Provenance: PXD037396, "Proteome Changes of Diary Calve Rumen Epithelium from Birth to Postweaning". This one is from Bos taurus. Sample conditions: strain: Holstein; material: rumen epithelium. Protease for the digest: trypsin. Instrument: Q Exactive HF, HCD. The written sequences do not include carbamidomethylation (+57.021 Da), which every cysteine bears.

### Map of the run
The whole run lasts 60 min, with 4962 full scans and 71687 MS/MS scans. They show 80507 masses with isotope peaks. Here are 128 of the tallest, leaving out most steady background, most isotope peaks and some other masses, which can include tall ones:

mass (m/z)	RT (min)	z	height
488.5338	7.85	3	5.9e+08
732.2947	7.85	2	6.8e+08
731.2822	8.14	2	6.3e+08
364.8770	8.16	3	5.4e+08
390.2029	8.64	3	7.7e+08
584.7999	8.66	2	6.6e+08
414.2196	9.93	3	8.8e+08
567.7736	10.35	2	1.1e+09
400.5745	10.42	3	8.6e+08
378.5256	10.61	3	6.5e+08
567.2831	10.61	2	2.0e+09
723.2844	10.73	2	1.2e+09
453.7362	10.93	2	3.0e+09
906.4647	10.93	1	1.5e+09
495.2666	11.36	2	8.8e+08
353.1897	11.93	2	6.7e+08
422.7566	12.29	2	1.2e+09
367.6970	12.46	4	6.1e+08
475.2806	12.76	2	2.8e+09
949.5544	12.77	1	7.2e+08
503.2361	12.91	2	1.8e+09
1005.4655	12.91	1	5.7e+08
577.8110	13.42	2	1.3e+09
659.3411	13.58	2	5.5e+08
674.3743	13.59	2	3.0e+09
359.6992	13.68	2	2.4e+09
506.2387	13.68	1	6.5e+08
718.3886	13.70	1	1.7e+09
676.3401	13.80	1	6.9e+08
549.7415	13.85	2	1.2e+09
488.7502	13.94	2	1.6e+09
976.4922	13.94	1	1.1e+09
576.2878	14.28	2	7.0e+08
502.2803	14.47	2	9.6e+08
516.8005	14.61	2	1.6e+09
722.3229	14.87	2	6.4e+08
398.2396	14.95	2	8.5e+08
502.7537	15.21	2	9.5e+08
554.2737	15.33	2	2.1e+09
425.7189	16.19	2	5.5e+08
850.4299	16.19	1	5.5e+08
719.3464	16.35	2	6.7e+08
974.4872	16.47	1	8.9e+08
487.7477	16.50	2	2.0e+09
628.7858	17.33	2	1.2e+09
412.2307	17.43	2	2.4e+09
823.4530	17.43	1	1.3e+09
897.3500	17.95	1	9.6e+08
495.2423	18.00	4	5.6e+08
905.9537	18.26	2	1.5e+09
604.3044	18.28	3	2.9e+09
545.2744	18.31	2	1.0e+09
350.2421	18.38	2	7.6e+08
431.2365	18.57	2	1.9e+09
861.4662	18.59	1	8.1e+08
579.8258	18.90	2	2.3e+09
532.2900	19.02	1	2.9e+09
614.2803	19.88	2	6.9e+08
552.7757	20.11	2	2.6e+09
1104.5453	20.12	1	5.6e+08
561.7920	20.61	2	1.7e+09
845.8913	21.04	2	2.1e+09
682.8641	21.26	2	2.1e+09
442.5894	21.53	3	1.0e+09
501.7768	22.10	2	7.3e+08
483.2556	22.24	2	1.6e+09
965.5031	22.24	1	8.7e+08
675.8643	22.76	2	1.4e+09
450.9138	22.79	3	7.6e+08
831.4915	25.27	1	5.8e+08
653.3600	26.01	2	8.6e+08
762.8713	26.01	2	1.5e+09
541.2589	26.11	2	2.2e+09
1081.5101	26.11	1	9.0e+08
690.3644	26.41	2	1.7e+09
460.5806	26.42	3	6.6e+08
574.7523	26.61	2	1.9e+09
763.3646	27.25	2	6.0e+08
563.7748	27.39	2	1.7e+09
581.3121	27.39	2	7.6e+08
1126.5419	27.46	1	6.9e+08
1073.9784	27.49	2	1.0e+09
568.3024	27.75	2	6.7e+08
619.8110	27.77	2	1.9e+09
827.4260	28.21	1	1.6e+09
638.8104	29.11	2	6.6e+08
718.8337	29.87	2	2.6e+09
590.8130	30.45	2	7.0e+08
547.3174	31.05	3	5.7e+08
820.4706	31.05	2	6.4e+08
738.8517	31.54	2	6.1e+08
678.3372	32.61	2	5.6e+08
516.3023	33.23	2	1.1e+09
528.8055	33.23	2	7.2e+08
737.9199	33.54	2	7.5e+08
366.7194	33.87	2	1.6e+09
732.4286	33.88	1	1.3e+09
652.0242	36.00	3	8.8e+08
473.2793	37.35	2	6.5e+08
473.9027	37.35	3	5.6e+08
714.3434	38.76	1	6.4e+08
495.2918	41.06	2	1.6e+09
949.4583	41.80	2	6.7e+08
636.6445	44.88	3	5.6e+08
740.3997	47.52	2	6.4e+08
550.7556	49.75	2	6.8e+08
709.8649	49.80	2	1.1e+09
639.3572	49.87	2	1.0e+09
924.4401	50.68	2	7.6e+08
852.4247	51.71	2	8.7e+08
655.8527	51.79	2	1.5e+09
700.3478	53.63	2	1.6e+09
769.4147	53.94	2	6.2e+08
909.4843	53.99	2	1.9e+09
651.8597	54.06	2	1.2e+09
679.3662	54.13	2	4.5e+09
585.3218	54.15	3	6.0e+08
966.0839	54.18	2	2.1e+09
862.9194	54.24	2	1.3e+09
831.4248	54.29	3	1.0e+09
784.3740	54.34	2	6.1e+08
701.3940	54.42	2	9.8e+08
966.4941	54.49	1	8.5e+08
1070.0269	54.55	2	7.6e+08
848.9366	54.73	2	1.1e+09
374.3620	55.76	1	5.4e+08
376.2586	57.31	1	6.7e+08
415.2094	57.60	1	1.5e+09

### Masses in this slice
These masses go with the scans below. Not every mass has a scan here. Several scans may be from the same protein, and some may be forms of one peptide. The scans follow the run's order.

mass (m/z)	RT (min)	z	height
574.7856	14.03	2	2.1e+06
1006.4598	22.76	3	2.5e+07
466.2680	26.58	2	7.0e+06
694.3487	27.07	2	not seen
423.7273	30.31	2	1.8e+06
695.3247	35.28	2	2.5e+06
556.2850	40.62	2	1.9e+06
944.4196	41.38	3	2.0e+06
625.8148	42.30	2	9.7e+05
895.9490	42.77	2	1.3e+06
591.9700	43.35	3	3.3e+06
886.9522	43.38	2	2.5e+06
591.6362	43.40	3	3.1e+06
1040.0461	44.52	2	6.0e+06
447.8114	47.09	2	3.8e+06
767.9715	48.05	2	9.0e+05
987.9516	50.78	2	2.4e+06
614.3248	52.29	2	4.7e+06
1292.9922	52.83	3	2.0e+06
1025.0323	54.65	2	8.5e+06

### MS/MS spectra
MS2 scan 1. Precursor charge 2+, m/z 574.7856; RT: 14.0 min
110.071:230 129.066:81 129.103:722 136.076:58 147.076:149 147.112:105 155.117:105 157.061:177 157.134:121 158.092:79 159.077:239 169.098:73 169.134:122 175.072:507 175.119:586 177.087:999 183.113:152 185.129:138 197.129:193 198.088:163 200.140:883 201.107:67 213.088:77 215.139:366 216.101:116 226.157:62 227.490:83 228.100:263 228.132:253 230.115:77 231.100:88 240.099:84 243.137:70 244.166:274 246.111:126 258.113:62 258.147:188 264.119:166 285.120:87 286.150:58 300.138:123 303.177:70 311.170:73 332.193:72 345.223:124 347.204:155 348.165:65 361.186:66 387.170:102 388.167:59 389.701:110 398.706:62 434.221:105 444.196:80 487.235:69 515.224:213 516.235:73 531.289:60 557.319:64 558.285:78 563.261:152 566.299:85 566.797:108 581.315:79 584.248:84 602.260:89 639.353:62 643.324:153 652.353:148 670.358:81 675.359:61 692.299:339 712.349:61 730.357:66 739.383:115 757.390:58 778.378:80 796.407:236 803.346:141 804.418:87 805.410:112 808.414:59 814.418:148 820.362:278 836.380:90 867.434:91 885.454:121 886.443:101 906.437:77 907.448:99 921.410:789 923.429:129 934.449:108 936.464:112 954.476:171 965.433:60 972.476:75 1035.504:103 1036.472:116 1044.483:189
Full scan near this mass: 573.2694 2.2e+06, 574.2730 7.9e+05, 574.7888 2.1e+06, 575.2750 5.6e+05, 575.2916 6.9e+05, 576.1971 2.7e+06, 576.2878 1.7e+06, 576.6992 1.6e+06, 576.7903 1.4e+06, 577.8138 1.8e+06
Leading candidate: ELKPMASGASSA (prob. 99%)
Peak assignments: y2+ = 177.09, y3+ = 264.12, y10+ = 906.44, b2+ = 243.14, b6+ = 670.36, b7+ = 757.39, b8+ = 814.42, b9+ = 885.45, b10+ = 972.48, y2-H2O+ = 159.08, y3-H2O+ = 246.11, b5-H2O+ = 581.32, b6-H2O+ = 652.35, b7-H2O+ = 739.38, b8-H2O+ = 796.41, b8-H2O++ = 398.71, b9-H2O+ = 867.43, b9-H2O++ = 434.22, b10-H2O+ = 954.48, a2+ = 215.14, int PMA = 300.14, int PMAS = 387.17

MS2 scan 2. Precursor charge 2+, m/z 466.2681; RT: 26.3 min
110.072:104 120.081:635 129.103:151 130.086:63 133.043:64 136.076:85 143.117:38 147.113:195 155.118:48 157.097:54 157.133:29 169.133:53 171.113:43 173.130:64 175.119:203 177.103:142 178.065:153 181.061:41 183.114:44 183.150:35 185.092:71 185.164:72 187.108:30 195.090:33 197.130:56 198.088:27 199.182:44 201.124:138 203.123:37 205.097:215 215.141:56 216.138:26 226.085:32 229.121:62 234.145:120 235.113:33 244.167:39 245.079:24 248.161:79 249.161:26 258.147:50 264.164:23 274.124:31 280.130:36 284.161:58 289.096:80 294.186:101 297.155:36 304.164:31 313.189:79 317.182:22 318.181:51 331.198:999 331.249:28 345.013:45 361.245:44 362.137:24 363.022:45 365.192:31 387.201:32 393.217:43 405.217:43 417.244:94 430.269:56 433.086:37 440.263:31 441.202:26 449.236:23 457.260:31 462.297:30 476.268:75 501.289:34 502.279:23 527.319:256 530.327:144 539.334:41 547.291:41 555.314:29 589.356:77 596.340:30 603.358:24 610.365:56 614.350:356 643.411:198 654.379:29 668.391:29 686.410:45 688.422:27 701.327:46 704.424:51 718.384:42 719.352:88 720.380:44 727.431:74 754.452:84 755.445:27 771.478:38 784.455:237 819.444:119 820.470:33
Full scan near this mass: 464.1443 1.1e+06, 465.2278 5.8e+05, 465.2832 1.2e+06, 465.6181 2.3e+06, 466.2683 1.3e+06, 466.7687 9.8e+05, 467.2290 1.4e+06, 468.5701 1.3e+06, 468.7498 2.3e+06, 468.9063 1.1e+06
Leading candidate: FGISPVPSK (prob. 99%)
Peak assignments: y1+ = 147.11, y2+ = 234.15, y3+ = 331.20, y4+ = 430.27, y5+ = 527.32, y5++ = 264.16, y6+ = 614.35, y7+ = 727.43, y8+ = 784.46, b2+ = 205.10, b3+ = 318.18, b4+ = 405.22, y1-H2O+ = 129.10, y1-NH3+ = 130.09, y2-H2O+ = 216.14, y3-H2O+ = 313.19, y6-H2O+ = 596.34, b4-H2O+ = 387.20, a2+ = 177.10, p-H2O++ = 457.26, int GI-CO = 143.12, int SP-CO = 157.10, int PV-CO = 169.13, int GI = 171.11, int IS-CO = 173.13, int IS-H2O = 183.11, int SP = 185.09, int PV = 197.13, int IS = 201.12, int GIS = 258.15, int SPV = 284.16, immonium F = 120.08
Probably mixed in: KVLCLAVAVGHVK (3+), giving y4+ = 440.26, b4+ = 501.29, y5+ = 539.33, y6+ = 610.37

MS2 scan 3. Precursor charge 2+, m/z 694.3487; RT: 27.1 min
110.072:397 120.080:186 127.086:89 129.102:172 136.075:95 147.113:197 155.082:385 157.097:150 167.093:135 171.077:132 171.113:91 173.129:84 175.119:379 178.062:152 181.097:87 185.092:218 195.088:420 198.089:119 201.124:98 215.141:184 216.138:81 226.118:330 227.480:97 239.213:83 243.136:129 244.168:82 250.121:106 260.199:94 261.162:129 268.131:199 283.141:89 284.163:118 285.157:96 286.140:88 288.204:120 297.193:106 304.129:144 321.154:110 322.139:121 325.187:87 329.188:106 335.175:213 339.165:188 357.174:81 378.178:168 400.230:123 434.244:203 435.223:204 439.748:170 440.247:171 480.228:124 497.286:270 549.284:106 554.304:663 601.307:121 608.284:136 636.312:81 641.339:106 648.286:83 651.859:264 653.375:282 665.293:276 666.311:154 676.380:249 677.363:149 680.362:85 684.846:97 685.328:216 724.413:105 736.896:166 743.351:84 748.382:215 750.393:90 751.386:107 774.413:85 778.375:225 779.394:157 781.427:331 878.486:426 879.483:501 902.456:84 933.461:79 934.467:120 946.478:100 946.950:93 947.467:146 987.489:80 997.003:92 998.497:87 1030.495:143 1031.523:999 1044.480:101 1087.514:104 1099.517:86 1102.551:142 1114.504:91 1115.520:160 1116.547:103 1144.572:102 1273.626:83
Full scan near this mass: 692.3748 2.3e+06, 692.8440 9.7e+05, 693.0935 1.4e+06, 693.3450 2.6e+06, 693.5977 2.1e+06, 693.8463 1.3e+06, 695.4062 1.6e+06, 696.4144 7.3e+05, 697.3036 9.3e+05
Leading candidate: SPTAPSVFSPAGNR (prob. 99%)
Peak assignments: y1+ = 175.12, y6+ = 601.31, y7+ = 748.38, y9+ = 934.47, y10+ = 1031.52, y11+ = 1102.55, b2+ = 185.09, b3+ = 286.14, b4+ = 357.17, b3-H2O+ = 268.13, b4-H2O+ = 339.17, a2+ = 157.10, immonium F = 120.08

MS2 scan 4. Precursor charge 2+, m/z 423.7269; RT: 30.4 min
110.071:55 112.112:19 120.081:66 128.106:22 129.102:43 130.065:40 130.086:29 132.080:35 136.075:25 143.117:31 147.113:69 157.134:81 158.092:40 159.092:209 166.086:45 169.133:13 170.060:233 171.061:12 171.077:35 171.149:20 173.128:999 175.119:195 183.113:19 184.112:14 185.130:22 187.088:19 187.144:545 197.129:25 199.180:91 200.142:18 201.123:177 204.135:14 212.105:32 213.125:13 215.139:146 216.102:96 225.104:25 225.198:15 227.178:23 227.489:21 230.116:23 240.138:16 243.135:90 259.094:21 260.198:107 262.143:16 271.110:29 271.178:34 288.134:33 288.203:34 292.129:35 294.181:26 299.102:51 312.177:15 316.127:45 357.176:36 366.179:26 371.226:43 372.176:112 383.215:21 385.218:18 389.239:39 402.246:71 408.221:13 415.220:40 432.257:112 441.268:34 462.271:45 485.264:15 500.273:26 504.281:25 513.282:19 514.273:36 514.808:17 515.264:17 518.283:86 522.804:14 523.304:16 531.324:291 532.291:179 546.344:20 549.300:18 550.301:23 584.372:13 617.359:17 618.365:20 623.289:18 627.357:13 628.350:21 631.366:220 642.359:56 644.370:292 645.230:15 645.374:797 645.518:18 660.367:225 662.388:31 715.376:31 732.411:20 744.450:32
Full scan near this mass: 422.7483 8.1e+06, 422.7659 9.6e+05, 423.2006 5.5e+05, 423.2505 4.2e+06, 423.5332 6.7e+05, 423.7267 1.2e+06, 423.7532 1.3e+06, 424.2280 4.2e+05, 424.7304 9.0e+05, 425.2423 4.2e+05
Leading candidate: WEVGSLR (prob. 95%)
Peak assignments: y1+ = 175.12, y2+ = 288.20, y4+ = 432.26, y5+ = 531.32, y6+ = 660.37, b2+ = 316.13, y1-NH3+ = 158.09, y2-NH3+ = 271.18, y6-H2O+ = 642.36, a2+ = 288.13, immonium W = 159.09

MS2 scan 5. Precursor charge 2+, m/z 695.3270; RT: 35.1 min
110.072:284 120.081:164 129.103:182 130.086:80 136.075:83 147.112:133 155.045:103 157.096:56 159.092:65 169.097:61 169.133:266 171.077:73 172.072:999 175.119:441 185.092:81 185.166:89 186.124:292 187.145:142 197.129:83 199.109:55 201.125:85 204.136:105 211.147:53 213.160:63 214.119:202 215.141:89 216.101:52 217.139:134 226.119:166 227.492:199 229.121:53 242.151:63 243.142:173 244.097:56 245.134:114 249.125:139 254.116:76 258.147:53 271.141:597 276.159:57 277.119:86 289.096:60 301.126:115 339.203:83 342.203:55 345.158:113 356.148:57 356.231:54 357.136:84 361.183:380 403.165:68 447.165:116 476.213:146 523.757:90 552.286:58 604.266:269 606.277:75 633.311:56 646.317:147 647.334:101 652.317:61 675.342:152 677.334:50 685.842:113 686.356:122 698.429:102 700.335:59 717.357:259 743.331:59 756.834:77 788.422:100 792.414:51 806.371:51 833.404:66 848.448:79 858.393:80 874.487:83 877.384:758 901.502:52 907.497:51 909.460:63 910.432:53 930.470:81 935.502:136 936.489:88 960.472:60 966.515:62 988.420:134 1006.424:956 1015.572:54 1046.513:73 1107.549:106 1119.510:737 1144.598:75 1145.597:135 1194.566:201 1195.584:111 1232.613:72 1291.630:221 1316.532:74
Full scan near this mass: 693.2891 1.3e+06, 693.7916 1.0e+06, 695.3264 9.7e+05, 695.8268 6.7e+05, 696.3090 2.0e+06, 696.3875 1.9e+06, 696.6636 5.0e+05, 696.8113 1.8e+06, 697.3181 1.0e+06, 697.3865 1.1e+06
Leading candidate: GNVLECLQDGER (prob. 99%)
Peak assignments: y1+ = 175.12, y3+ = 361.18, y4+ = 476.21, y5+ = 604.27, y6+ = 717.36, y7+ = 877.38, y8+ = 1006.42, y9+ = 1119.51, b2+ = 172.07, b3+ = 271.14, y8-H2O+ = 988.42, b2-NH3+ = 155.05, b3-NH3+ = 254.12, a3+ = 243.14, int VL-CO = 185.17, int NV-CO = 186.12, int VL = 213.16, int NV = 214.12, int LQ = 242.15, int VLE = 342.20, int LEC = 403.17

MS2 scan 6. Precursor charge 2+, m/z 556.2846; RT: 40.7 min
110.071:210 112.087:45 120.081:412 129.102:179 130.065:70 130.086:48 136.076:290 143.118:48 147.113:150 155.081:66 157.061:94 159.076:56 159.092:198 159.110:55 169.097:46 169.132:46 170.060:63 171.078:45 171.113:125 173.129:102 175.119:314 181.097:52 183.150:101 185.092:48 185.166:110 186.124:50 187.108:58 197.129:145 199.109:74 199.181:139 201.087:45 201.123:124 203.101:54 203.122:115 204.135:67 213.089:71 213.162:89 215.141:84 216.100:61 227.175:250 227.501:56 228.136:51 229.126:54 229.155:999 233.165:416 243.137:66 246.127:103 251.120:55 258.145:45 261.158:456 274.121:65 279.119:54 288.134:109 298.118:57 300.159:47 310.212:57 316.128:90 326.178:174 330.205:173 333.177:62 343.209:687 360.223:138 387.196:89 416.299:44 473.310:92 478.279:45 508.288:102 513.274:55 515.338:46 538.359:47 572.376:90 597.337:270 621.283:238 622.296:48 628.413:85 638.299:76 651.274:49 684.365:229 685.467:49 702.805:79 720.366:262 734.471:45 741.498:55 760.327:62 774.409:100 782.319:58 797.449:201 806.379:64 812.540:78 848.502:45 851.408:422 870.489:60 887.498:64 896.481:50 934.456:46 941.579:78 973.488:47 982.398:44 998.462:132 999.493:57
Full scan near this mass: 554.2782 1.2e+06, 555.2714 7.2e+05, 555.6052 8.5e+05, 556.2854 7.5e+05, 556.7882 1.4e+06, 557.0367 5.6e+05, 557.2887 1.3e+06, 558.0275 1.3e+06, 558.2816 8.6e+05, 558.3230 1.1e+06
Leading candidate: IFMVYDPAR (prob. 98%)
Peak assignments: y1+ = 175.12, y3+ = 343.21, y6+ = 720.37, y7+ = 851.41, y8+ = 998.46, b2+ = 261.16, y2-NH3+ = 229.13, y3-NH3+ = 326.18, a2+ = 233.17, immonium R-NH3 = 112.09, immonium F = 120.08, immonium Y = 136.08

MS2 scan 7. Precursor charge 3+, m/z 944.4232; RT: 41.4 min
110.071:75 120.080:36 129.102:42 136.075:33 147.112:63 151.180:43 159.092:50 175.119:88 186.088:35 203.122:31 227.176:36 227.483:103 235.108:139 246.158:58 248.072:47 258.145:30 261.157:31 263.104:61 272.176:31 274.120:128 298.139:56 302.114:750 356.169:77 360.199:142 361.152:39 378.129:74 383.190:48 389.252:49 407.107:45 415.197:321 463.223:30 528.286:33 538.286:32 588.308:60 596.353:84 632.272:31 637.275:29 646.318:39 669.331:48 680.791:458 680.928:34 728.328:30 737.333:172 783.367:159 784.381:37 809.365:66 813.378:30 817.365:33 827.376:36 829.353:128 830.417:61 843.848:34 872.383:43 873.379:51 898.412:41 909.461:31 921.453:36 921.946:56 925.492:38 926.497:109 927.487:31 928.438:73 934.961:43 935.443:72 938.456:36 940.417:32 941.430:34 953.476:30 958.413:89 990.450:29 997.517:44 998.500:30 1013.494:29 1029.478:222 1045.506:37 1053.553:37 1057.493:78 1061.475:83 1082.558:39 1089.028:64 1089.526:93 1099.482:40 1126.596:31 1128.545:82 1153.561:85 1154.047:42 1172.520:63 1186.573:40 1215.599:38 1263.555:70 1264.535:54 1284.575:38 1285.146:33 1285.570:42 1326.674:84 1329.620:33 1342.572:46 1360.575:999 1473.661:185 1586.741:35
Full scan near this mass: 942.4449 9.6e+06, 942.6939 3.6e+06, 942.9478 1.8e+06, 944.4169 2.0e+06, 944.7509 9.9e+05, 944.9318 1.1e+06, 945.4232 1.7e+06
Leading candidate: FAHPADSTMVDTNDNSVTVCMDYIK (prob. 99%)
Peak assignments: y1+ = 147.11, y4+ = 538.29, y5+ = 669.33, y6+ = 829.35, y7+ = 928.44, y8+ = 1029.48, y9+ = 1128.55, y11+ = 1329.62, y24++ = 1342.57, b3+ = 356.17, b8+ = 827.38, b9+ = 958.41, b10+ = 1057.49, b11+ = 1172.52, b12++ = 637.28, y1-H2O+ = 129.10, b8-H2O+ = 809.37, b16-NH3++ = 843.85, immonium H = 110.07, immonium F = 120.08, immonium Y = 136.08

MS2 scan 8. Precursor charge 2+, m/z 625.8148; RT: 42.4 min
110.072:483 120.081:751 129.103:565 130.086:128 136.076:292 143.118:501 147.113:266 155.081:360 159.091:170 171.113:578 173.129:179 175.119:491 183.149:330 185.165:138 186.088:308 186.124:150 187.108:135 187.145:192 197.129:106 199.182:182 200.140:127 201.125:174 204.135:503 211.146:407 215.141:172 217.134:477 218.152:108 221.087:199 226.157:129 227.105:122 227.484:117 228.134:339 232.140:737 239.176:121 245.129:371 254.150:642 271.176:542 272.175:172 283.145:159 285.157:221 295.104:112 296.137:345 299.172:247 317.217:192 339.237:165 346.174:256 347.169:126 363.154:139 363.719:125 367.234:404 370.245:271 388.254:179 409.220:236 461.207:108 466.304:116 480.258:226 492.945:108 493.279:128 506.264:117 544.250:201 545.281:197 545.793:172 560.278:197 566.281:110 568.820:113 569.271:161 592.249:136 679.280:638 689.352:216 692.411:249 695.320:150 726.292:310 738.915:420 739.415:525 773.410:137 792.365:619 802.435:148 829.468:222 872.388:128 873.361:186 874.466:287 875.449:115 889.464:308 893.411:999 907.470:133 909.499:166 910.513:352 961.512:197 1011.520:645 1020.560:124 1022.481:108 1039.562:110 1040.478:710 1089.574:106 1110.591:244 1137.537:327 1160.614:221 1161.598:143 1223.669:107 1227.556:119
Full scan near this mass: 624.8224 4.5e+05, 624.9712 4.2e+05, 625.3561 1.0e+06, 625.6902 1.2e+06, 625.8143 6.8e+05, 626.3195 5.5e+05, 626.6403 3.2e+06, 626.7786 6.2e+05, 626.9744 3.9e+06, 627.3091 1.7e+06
Leading candidate: IPFTLSMNN(+0.98)GR (prob. 99%)
Peak assignments: y1+ = 175.12, y2+ = 232.14, y3+ = 347.17, y4+ = 461.21, y5+ = 592.25, y6+ = 679.28, y7+ = 792.37, y8+ = 893.41, y9+ = 1040.48, y10+ = 1137.54, y10++ = 569.27, b2+ = 211.15, y9-H2O+ = 1022.48, a2+ = 183.15, int PFT = 346.17, immonium F = 120.08

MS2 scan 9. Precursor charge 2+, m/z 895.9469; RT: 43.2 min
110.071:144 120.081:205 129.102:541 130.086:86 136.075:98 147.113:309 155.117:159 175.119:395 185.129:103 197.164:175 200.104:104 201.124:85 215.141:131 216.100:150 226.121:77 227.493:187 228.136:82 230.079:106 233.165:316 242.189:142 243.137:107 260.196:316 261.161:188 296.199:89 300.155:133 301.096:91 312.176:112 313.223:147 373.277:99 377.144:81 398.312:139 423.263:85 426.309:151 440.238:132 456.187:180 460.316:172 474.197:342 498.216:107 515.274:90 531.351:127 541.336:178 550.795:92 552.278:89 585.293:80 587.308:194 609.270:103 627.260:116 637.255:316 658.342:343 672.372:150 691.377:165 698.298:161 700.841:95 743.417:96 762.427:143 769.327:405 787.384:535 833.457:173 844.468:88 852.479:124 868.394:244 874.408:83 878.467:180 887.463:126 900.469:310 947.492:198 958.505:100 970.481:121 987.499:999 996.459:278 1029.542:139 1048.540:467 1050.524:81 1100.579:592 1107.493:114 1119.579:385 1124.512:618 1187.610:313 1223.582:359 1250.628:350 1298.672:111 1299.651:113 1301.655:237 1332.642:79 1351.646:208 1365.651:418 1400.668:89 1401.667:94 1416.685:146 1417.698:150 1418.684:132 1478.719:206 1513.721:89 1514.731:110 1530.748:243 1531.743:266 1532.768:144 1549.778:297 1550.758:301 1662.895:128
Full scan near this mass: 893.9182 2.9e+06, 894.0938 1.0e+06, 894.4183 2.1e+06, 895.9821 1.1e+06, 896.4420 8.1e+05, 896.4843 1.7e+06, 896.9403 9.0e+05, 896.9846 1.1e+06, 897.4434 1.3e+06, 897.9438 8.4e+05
Leading candidate: IFNDNSLSIEAFQHR (prob. 99%)
Peak assignments: y1+ = 175.12, y2+ = 312.18, y3+ = 440.24, y4+ = 587.31, y5+ = 658.34, y6+ = 787.38, y7+ = 900.47, y8+ = 987.50, y9+ = 1100.58, y9++ = 550.80, y10+ = 1187.61, y11+ = 1301.66, y12+ = 1416.69, y13+ = 1530.75, b2+ = 261.16, b12+ = 1351.65, y8-NH3+ = 970.48, y13-NH3+ = 1513.72, b8-NH3+ = 874.41, a2+ = 233.17, int FND = 377.14, immonium H = 110.07, immonium F = 120.08, y12+ isotope = 1417.70, y13-NH3+ isotope = 1514.73, y13+ isotope = 1531.74
Probably mixed in: KLALDMATNAACASLLK (2+), giving y1+ = 147.11, y2+ = 260.20, b3+ = 313.22, b4+ = 426.31, y5+ = 531.35, b5+ = 541.34, b6+ = 672.37, y6+ = 691.38, y8+ = 833.46, y9+ = 947.49, b9+ = 958.51, b10+ = 1029.54, y10+ = 1048.54, y11+ = 1119.58, y12+ = 1250.63, y13+ = 1365.65, b14+ = 1418.68, y15+ = 1549.78

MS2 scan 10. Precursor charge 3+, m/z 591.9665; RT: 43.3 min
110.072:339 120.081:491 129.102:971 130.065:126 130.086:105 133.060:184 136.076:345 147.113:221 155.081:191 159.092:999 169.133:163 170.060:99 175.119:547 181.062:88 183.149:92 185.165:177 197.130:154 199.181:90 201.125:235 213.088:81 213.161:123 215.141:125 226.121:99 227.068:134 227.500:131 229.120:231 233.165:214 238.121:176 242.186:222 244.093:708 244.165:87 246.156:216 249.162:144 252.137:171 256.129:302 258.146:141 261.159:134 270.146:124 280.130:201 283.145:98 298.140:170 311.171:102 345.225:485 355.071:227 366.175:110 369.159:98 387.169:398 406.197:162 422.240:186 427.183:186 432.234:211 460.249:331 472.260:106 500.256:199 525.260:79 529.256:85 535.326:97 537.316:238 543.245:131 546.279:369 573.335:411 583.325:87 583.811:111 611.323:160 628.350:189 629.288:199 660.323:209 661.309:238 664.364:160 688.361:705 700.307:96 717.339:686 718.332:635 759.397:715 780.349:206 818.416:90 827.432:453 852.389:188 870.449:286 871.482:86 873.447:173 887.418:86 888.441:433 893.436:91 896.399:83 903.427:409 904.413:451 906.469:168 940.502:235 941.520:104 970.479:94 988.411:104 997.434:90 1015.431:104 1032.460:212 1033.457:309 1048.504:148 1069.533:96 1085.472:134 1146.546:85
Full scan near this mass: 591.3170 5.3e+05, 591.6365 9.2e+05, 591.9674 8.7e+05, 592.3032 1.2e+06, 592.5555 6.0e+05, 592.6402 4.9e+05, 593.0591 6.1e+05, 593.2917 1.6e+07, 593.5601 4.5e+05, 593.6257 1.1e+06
Leading candidate: LKPGTMIEWGN(+0.98)NWAR (prob. 90%); else LKPGTMIEWGNNWAR via the M+1 peak (prob. 5%)
A deamidated peptide is hard to tell from a heavier isotope of the unmodified one.
Peak assignments (first sequence): y1+ = 175.12, y2+ = 246.16, y3+ = 432.23, y4+ = 546.28, y5+ = 661.31, y6+ = 718.33, y7+ = 904.41, y8+ = 1033.46, y9+ = 1146.55, b2+ = 242.19, b5++ = 249.16, b6+ = 628.35, y4-NH3+ = 529.26, y8-H2O+ = 1015.43, b6-NH3+ = 611.32, int PGT-H2O = 238.12, int PGT = 256.13, int PGTM = 387.17, int PGTMI = 500.26, immonium W = 159.09

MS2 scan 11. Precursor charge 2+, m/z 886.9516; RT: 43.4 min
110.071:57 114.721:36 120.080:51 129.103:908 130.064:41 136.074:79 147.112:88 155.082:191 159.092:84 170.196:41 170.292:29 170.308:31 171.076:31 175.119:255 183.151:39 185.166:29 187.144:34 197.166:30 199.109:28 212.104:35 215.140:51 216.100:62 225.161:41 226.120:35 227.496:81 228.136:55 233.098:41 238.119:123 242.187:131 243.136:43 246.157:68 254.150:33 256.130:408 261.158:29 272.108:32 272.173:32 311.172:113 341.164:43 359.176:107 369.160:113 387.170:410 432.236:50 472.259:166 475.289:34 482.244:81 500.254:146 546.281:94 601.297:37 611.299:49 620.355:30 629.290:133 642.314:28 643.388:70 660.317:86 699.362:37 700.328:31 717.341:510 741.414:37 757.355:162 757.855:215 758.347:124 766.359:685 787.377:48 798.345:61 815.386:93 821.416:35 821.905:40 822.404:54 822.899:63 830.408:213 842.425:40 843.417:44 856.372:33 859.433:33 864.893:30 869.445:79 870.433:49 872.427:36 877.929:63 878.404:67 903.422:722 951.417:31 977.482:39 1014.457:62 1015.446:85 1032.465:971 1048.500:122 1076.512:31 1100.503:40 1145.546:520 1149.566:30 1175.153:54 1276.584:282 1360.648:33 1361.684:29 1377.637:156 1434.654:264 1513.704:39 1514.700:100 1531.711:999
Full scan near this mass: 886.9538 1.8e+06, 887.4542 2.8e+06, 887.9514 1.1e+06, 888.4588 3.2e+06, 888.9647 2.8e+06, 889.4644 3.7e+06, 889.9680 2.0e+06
Against scan 10, the neutral mass is about 0.99 Da lighter. Recurring here: that scan's b2+, y1+, y2+, y3+ and y4+. Moved by the same mass: scan 10's y5+ to 660.32, y6+ to 717.34, y7+ to 903.42, y8+ to 1032.47, y9+ to 1145.55.
Leading candidate: LKPGTMIEWGNNWAR (prob. 99%)
Peak assignments: y1+ = 175.12, y2+ = 246.16, y3+ = 432.24, y4+ = 546.28, y5+ = 660.32, y6+ = 717.34, y7+ = 903.42, y8+ = 1032.47, y9+ = 1145.55, y10+ = 1276.58, y11+ = 1377.64, y12+ = 1434.65, y13+ = 1531.71, y13++ = 766.36, y14++ = 830.41, b2+ = 242.19, y8-H2O+ = 1014.46, y8-NH3+ = 1015.45, y13-H2O+ = 1513.70, y13-NH3+ = 1514.70, y13-H2O++ = 757.36, y13-NH3++ = 757.86, b2-NH3+ = 225.16, int PG = 155.08, int IE-CO = 215.14, int TM = 233.10, int PGT-H2O = 238.12, int IE = 243.14, int PGT = 256.13, int PGTM = 387.17, int PGTMI = 500.25, immonium W = 159.09

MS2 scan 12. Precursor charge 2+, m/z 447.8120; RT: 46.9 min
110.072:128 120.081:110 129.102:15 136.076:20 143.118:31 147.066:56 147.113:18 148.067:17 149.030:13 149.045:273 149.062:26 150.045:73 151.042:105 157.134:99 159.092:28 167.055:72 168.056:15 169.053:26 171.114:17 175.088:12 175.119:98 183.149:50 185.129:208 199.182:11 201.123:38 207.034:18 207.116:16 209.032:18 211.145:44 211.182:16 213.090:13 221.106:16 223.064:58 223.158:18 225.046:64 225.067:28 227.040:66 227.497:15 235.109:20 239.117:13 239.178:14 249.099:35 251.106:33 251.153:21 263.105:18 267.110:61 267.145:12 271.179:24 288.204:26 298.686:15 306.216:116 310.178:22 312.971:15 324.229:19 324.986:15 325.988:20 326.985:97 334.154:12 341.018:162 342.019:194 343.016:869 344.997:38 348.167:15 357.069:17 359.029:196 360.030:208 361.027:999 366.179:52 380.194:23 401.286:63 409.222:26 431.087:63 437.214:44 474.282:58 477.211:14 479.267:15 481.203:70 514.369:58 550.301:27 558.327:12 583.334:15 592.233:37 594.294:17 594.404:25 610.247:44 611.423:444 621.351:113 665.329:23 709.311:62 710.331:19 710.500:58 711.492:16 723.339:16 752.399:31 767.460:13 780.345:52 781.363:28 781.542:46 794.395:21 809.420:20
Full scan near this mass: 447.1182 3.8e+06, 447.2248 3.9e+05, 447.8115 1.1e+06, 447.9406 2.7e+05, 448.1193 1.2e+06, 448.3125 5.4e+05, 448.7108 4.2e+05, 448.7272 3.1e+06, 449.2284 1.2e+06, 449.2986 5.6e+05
Leading candidate: LAVPIILR (prob. 99%)
Peak assignments: y1+ = 175.12, y2+ = 288.20, y3+ = 401.29, y4+ = 514.37, y5+ = 611.42, y5++ = 306.22, y6+ = 710.50, y7+ = 781.54, b2+ = 185.13, y2-NH3+ = 271.18, y5-NH3+ = 594.40, a2+ = 157.13

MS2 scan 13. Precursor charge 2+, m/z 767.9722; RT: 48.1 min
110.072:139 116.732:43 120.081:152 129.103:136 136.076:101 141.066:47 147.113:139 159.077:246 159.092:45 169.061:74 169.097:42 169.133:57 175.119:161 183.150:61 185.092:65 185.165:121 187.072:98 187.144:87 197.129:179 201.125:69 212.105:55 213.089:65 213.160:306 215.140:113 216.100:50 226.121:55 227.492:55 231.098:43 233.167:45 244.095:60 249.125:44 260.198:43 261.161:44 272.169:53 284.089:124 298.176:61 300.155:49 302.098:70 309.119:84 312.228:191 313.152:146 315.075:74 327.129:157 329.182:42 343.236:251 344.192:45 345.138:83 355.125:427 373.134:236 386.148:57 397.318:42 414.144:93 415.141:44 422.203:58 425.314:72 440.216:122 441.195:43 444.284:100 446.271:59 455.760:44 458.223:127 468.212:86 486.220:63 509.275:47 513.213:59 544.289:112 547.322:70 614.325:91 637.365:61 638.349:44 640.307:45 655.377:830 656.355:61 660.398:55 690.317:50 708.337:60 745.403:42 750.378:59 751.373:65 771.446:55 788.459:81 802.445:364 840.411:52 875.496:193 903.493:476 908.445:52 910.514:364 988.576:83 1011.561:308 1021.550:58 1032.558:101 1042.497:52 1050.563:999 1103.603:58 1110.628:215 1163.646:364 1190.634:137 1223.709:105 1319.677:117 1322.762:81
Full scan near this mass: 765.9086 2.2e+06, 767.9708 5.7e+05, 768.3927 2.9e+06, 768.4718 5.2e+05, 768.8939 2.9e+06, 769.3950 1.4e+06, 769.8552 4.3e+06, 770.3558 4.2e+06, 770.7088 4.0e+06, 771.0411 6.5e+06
Leading candidate: LVVLVTPQVSNPLR (prob. 90%)
Peak assignments: y1+ = 175.12, y8+ = 910.51, y8++ = 455.76, y9+ = 1011.56, y10+ = 1110.63, y11+ = 1223.71, b2+ = 213.16, b3+ = 312.23, b4+ = 425.31, a2+ = 185.17, a4+ = 397.32

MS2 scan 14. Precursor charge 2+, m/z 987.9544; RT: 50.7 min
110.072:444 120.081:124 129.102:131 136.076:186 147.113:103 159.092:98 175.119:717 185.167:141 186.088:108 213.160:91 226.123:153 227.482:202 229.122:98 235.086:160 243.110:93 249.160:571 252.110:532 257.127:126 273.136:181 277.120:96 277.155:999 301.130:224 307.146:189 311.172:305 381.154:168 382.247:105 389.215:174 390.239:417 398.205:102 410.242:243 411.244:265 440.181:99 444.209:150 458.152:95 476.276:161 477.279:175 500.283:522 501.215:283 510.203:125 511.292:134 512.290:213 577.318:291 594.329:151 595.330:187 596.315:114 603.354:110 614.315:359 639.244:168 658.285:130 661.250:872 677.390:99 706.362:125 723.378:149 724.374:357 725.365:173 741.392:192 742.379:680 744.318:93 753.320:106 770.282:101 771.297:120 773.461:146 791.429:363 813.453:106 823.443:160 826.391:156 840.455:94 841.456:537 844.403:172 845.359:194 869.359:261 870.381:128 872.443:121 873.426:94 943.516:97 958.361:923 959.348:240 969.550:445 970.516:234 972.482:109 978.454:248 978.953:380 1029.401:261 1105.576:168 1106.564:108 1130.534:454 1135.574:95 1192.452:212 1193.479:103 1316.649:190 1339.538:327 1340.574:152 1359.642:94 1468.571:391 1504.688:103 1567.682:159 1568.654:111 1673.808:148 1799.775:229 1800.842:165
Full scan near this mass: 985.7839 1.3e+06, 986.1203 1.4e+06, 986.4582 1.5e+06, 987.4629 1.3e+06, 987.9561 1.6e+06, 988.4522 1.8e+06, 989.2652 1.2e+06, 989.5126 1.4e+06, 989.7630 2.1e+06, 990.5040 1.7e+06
Leading candidate: HYDLESVPMTWDPIDR via the M+1 peak (prob. 45%)
Peak assignments: y1+ = 175.12, y4+ = 500.28, y9+ = 1130.53, y11+ = 1316.65, y14+ = 1673.81, b2+ = 301.13, b5+ = 658.29, a2+ = 273.14, p-H2O++ = 978.45, p-NH3++ = 978.95, immonium H = 110.07, immonium Y = 136.08, immonium W = 159.09

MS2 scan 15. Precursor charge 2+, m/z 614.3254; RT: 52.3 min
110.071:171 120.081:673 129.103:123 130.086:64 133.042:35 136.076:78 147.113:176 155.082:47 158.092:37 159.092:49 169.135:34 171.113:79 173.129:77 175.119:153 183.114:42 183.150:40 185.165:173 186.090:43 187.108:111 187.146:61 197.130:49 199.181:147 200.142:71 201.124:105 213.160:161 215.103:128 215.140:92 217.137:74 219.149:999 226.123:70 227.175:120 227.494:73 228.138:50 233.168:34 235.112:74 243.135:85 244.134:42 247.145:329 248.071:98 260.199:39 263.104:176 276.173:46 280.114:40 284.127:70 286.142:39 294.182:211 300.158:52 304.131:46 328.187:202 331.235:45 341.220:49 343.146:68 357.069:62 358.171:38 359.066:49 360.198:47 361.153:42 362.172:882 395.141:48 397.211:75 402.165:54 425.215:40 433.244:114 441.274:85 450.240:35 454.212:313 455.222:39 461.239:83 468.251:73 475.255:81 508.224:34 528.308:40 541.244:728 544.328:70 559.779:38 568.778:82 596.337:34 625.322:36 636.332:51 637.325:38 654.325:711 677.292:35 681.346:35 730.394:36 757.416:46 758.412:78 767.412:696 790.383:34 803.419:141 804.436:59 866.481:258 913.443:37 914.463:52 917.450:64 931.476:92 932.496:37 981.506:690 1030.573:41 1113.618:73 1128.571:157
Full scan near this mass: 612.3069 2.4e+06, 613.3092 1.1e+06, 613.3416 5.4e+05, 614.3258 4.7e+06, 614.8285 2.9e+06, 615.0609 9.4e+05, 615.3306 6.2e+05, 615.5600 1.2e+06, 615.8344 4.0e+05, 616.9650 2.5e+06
Leading candidate: VFDVIISCFK (prob. 99%)
Peak assignments: y1+ = 147.11, y2+ = 294.18, y3+ = 454.21, y4+ = 541.24, y5+ = 654.33, y6+ = 767.41, y7+ = 866.48, y8+ = 981.51, y9+ = 1128.57, b2+ = 247.15, b3+ = 362.17, b4+ = 461.24, y1-H2O+ = 129.10, y1-NH3+ = 130.09, y2-H2O+ = 276.17, a2+ = 219.15, a4+ = 433.24, int IS-CO = 173.13, int IS-H2O = 183.11, int VI-CO = 185.17, int DV-CO = 187.11, int II-CO = 199.18, int IS = 201.12, int VI = 213.16, int DV = 215.10, int II = 227.18, int SC = 248.07, int FD = 263.10, int DVI = 328.19, int ISC-H2O = 343.15, int ISC = 361.15, int SCF = 395.14, int DVII = 441.27, int FDVI = 475.26, int ISCF = 508.22, immonium F = 120.08, immonium C(cam) = 133.04

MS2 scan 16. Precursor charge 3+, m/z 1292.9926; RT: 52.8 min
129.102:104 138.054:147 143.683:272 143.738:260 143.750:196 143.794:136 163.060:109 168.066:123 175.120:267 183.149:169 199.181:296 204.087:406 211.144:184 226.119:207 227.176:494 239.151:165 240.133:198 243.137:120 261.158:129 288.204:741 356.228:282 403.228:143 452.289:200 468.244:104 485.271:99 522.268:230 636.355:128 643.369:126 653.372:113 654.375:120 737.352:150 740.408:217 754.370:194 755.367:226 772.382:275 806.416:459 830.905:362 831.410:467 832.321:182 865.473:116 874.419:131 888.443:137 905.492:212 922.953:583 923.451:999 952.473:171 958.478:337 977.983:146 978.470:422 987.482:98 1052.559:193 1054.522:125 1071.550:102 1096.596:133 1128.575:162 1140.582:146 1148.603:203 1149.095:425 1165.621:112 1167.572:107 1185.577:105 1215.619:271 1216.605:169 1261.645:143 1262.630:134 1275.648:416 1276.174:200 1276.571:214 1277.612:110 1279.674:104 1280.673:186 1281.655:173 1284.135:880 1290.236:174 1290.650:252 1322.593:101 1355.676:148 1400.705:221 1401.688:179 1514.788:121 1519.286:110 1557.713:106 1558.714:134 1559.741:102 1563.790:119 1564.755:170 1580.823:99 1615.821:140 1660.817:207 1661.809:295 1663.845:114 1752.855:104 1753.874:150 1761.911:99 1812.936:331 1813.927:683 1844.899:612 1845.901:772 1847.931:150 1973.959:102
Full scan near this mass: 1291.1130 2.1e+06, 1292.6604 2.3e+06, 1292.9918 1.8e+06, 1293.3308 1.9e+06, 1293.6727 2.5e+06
Leading candidate: LLLEGQGESGGGSLGPQPLLQ(+0.98)PSPYGQSGISMSHLDLR (prob. 65%); else LLLEGQGESGGGSLGPQPLLQPSPYGQ(+0.98)SGISMSHLDLR (prob. 25%)
The site of the modification is ambiguous.
Peak assignments (first sequence): y1+ = 175.12, y2+ = 288.20, y3+ = 403.23, y5+ = 653.37, y6+ = 740.41, y8+ = 958.48, y9+ = 1071.55, y10+ = 1128.58, y11+ = 1215.62, y13+ = 1400.71, y15+ = 1660.82, y15++ = 830.91, y16++ = 874.42, y17+ = 1844.90, y17++ = 922.95, y18+ = 1973.96, y18++ = 987.48, y21++ = 1149.10, y23++ = 1261.65, y30++ = 1519.29, b2+ = 227.18, b6+ = 654.38, b13+ = 1185.58, b15+ = 1355.68, y5-NH3+ = 636.36, y9-NH3+ = 1054.52, y18-H2O++ = 978.47, y21-NH3++ = 1140.58, b13-H2O+ = 1167.57, b14-H2O+ = 1280.67, b14-NH3+ = 1281.66, b17-NH3+ = 1563.79, a2+ = 199.18, int QPLL = 452.29, y15++ isotope = 831.41, y17++ isotope = 923.45, y15+ isotope = 1661.81, y17+ isotope = 1845.90

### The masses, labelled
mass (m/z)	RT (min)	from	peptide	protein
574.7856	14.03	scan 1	ELKPMASGASSA	SLC44A1
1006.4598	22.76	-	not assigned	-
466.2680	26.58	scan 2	FGISPVPSK	SARNP
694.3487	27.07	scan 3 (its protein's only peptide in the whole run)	SPTAPSVFSPAGNR	NELFA (rests on one peptide)
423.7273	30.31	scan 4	WEVGSLR	SUSD2
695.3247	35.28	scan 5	GNVLECLQDGER	AFP
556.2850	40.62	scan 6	IFMVYDPAR	PADI1
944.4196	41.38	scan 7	FAHPADSTMVDTNDNSVTVCMDYIK	a variant or close relative of MBNL1
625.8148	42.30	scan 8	IPFTLSMNN(+0.98)GR	SUSD2
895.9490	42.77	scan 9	IFNDNSLSIEAFQHR	STAT6
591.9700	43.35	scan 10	LKPGTMIEWGN(+0.98)NWAR	NIPSNAP1
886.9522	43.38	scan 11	LKPGTMIEWGNNWAR	NIPSNAP1
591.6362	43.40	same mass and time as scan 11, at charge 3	LKPGTMIEWGNNWAR	NIPSNAP1
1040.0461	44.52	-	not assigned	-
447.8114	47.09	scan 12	LAVPIILR	AFP
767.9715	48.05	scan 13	LVVLVTPQVSNPLR	GYG2
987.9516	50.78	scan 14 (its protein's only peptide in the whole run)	HYDLESVPMTWDPIDR via the M+1 peak (only a guess)	MOV10, if the peptide is right (rests on one peptide)
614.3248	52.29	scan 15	VFDVIISCFK	HARS1
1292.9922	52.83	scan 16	LLLEGQGESGGGSLGPQPLLQ(+0.98)PSPYGQSGISMSHLDLR (site uncertain)	STAT6
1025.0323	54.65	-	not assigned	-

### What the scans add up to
- Scans 4 and 8: 2 peptides of Sushi domain containing 2 (SUSD2, F1MSE7). These scans cover residues 151-161 and 269-275 of its 847 residues.
- Scans 5 and 12: 2 peptides of Alpha-fetoprotein (AFP, Q3SZ57). These scans cover residues 272-283 and 366-373 of its 610 residues.
- Scans 9 and 16: 2 peptides of Signal transducer and activator of transcription (STAT6, F1MGJ4). These scans cover residues 481-495 and 805-842 of its 847 residues.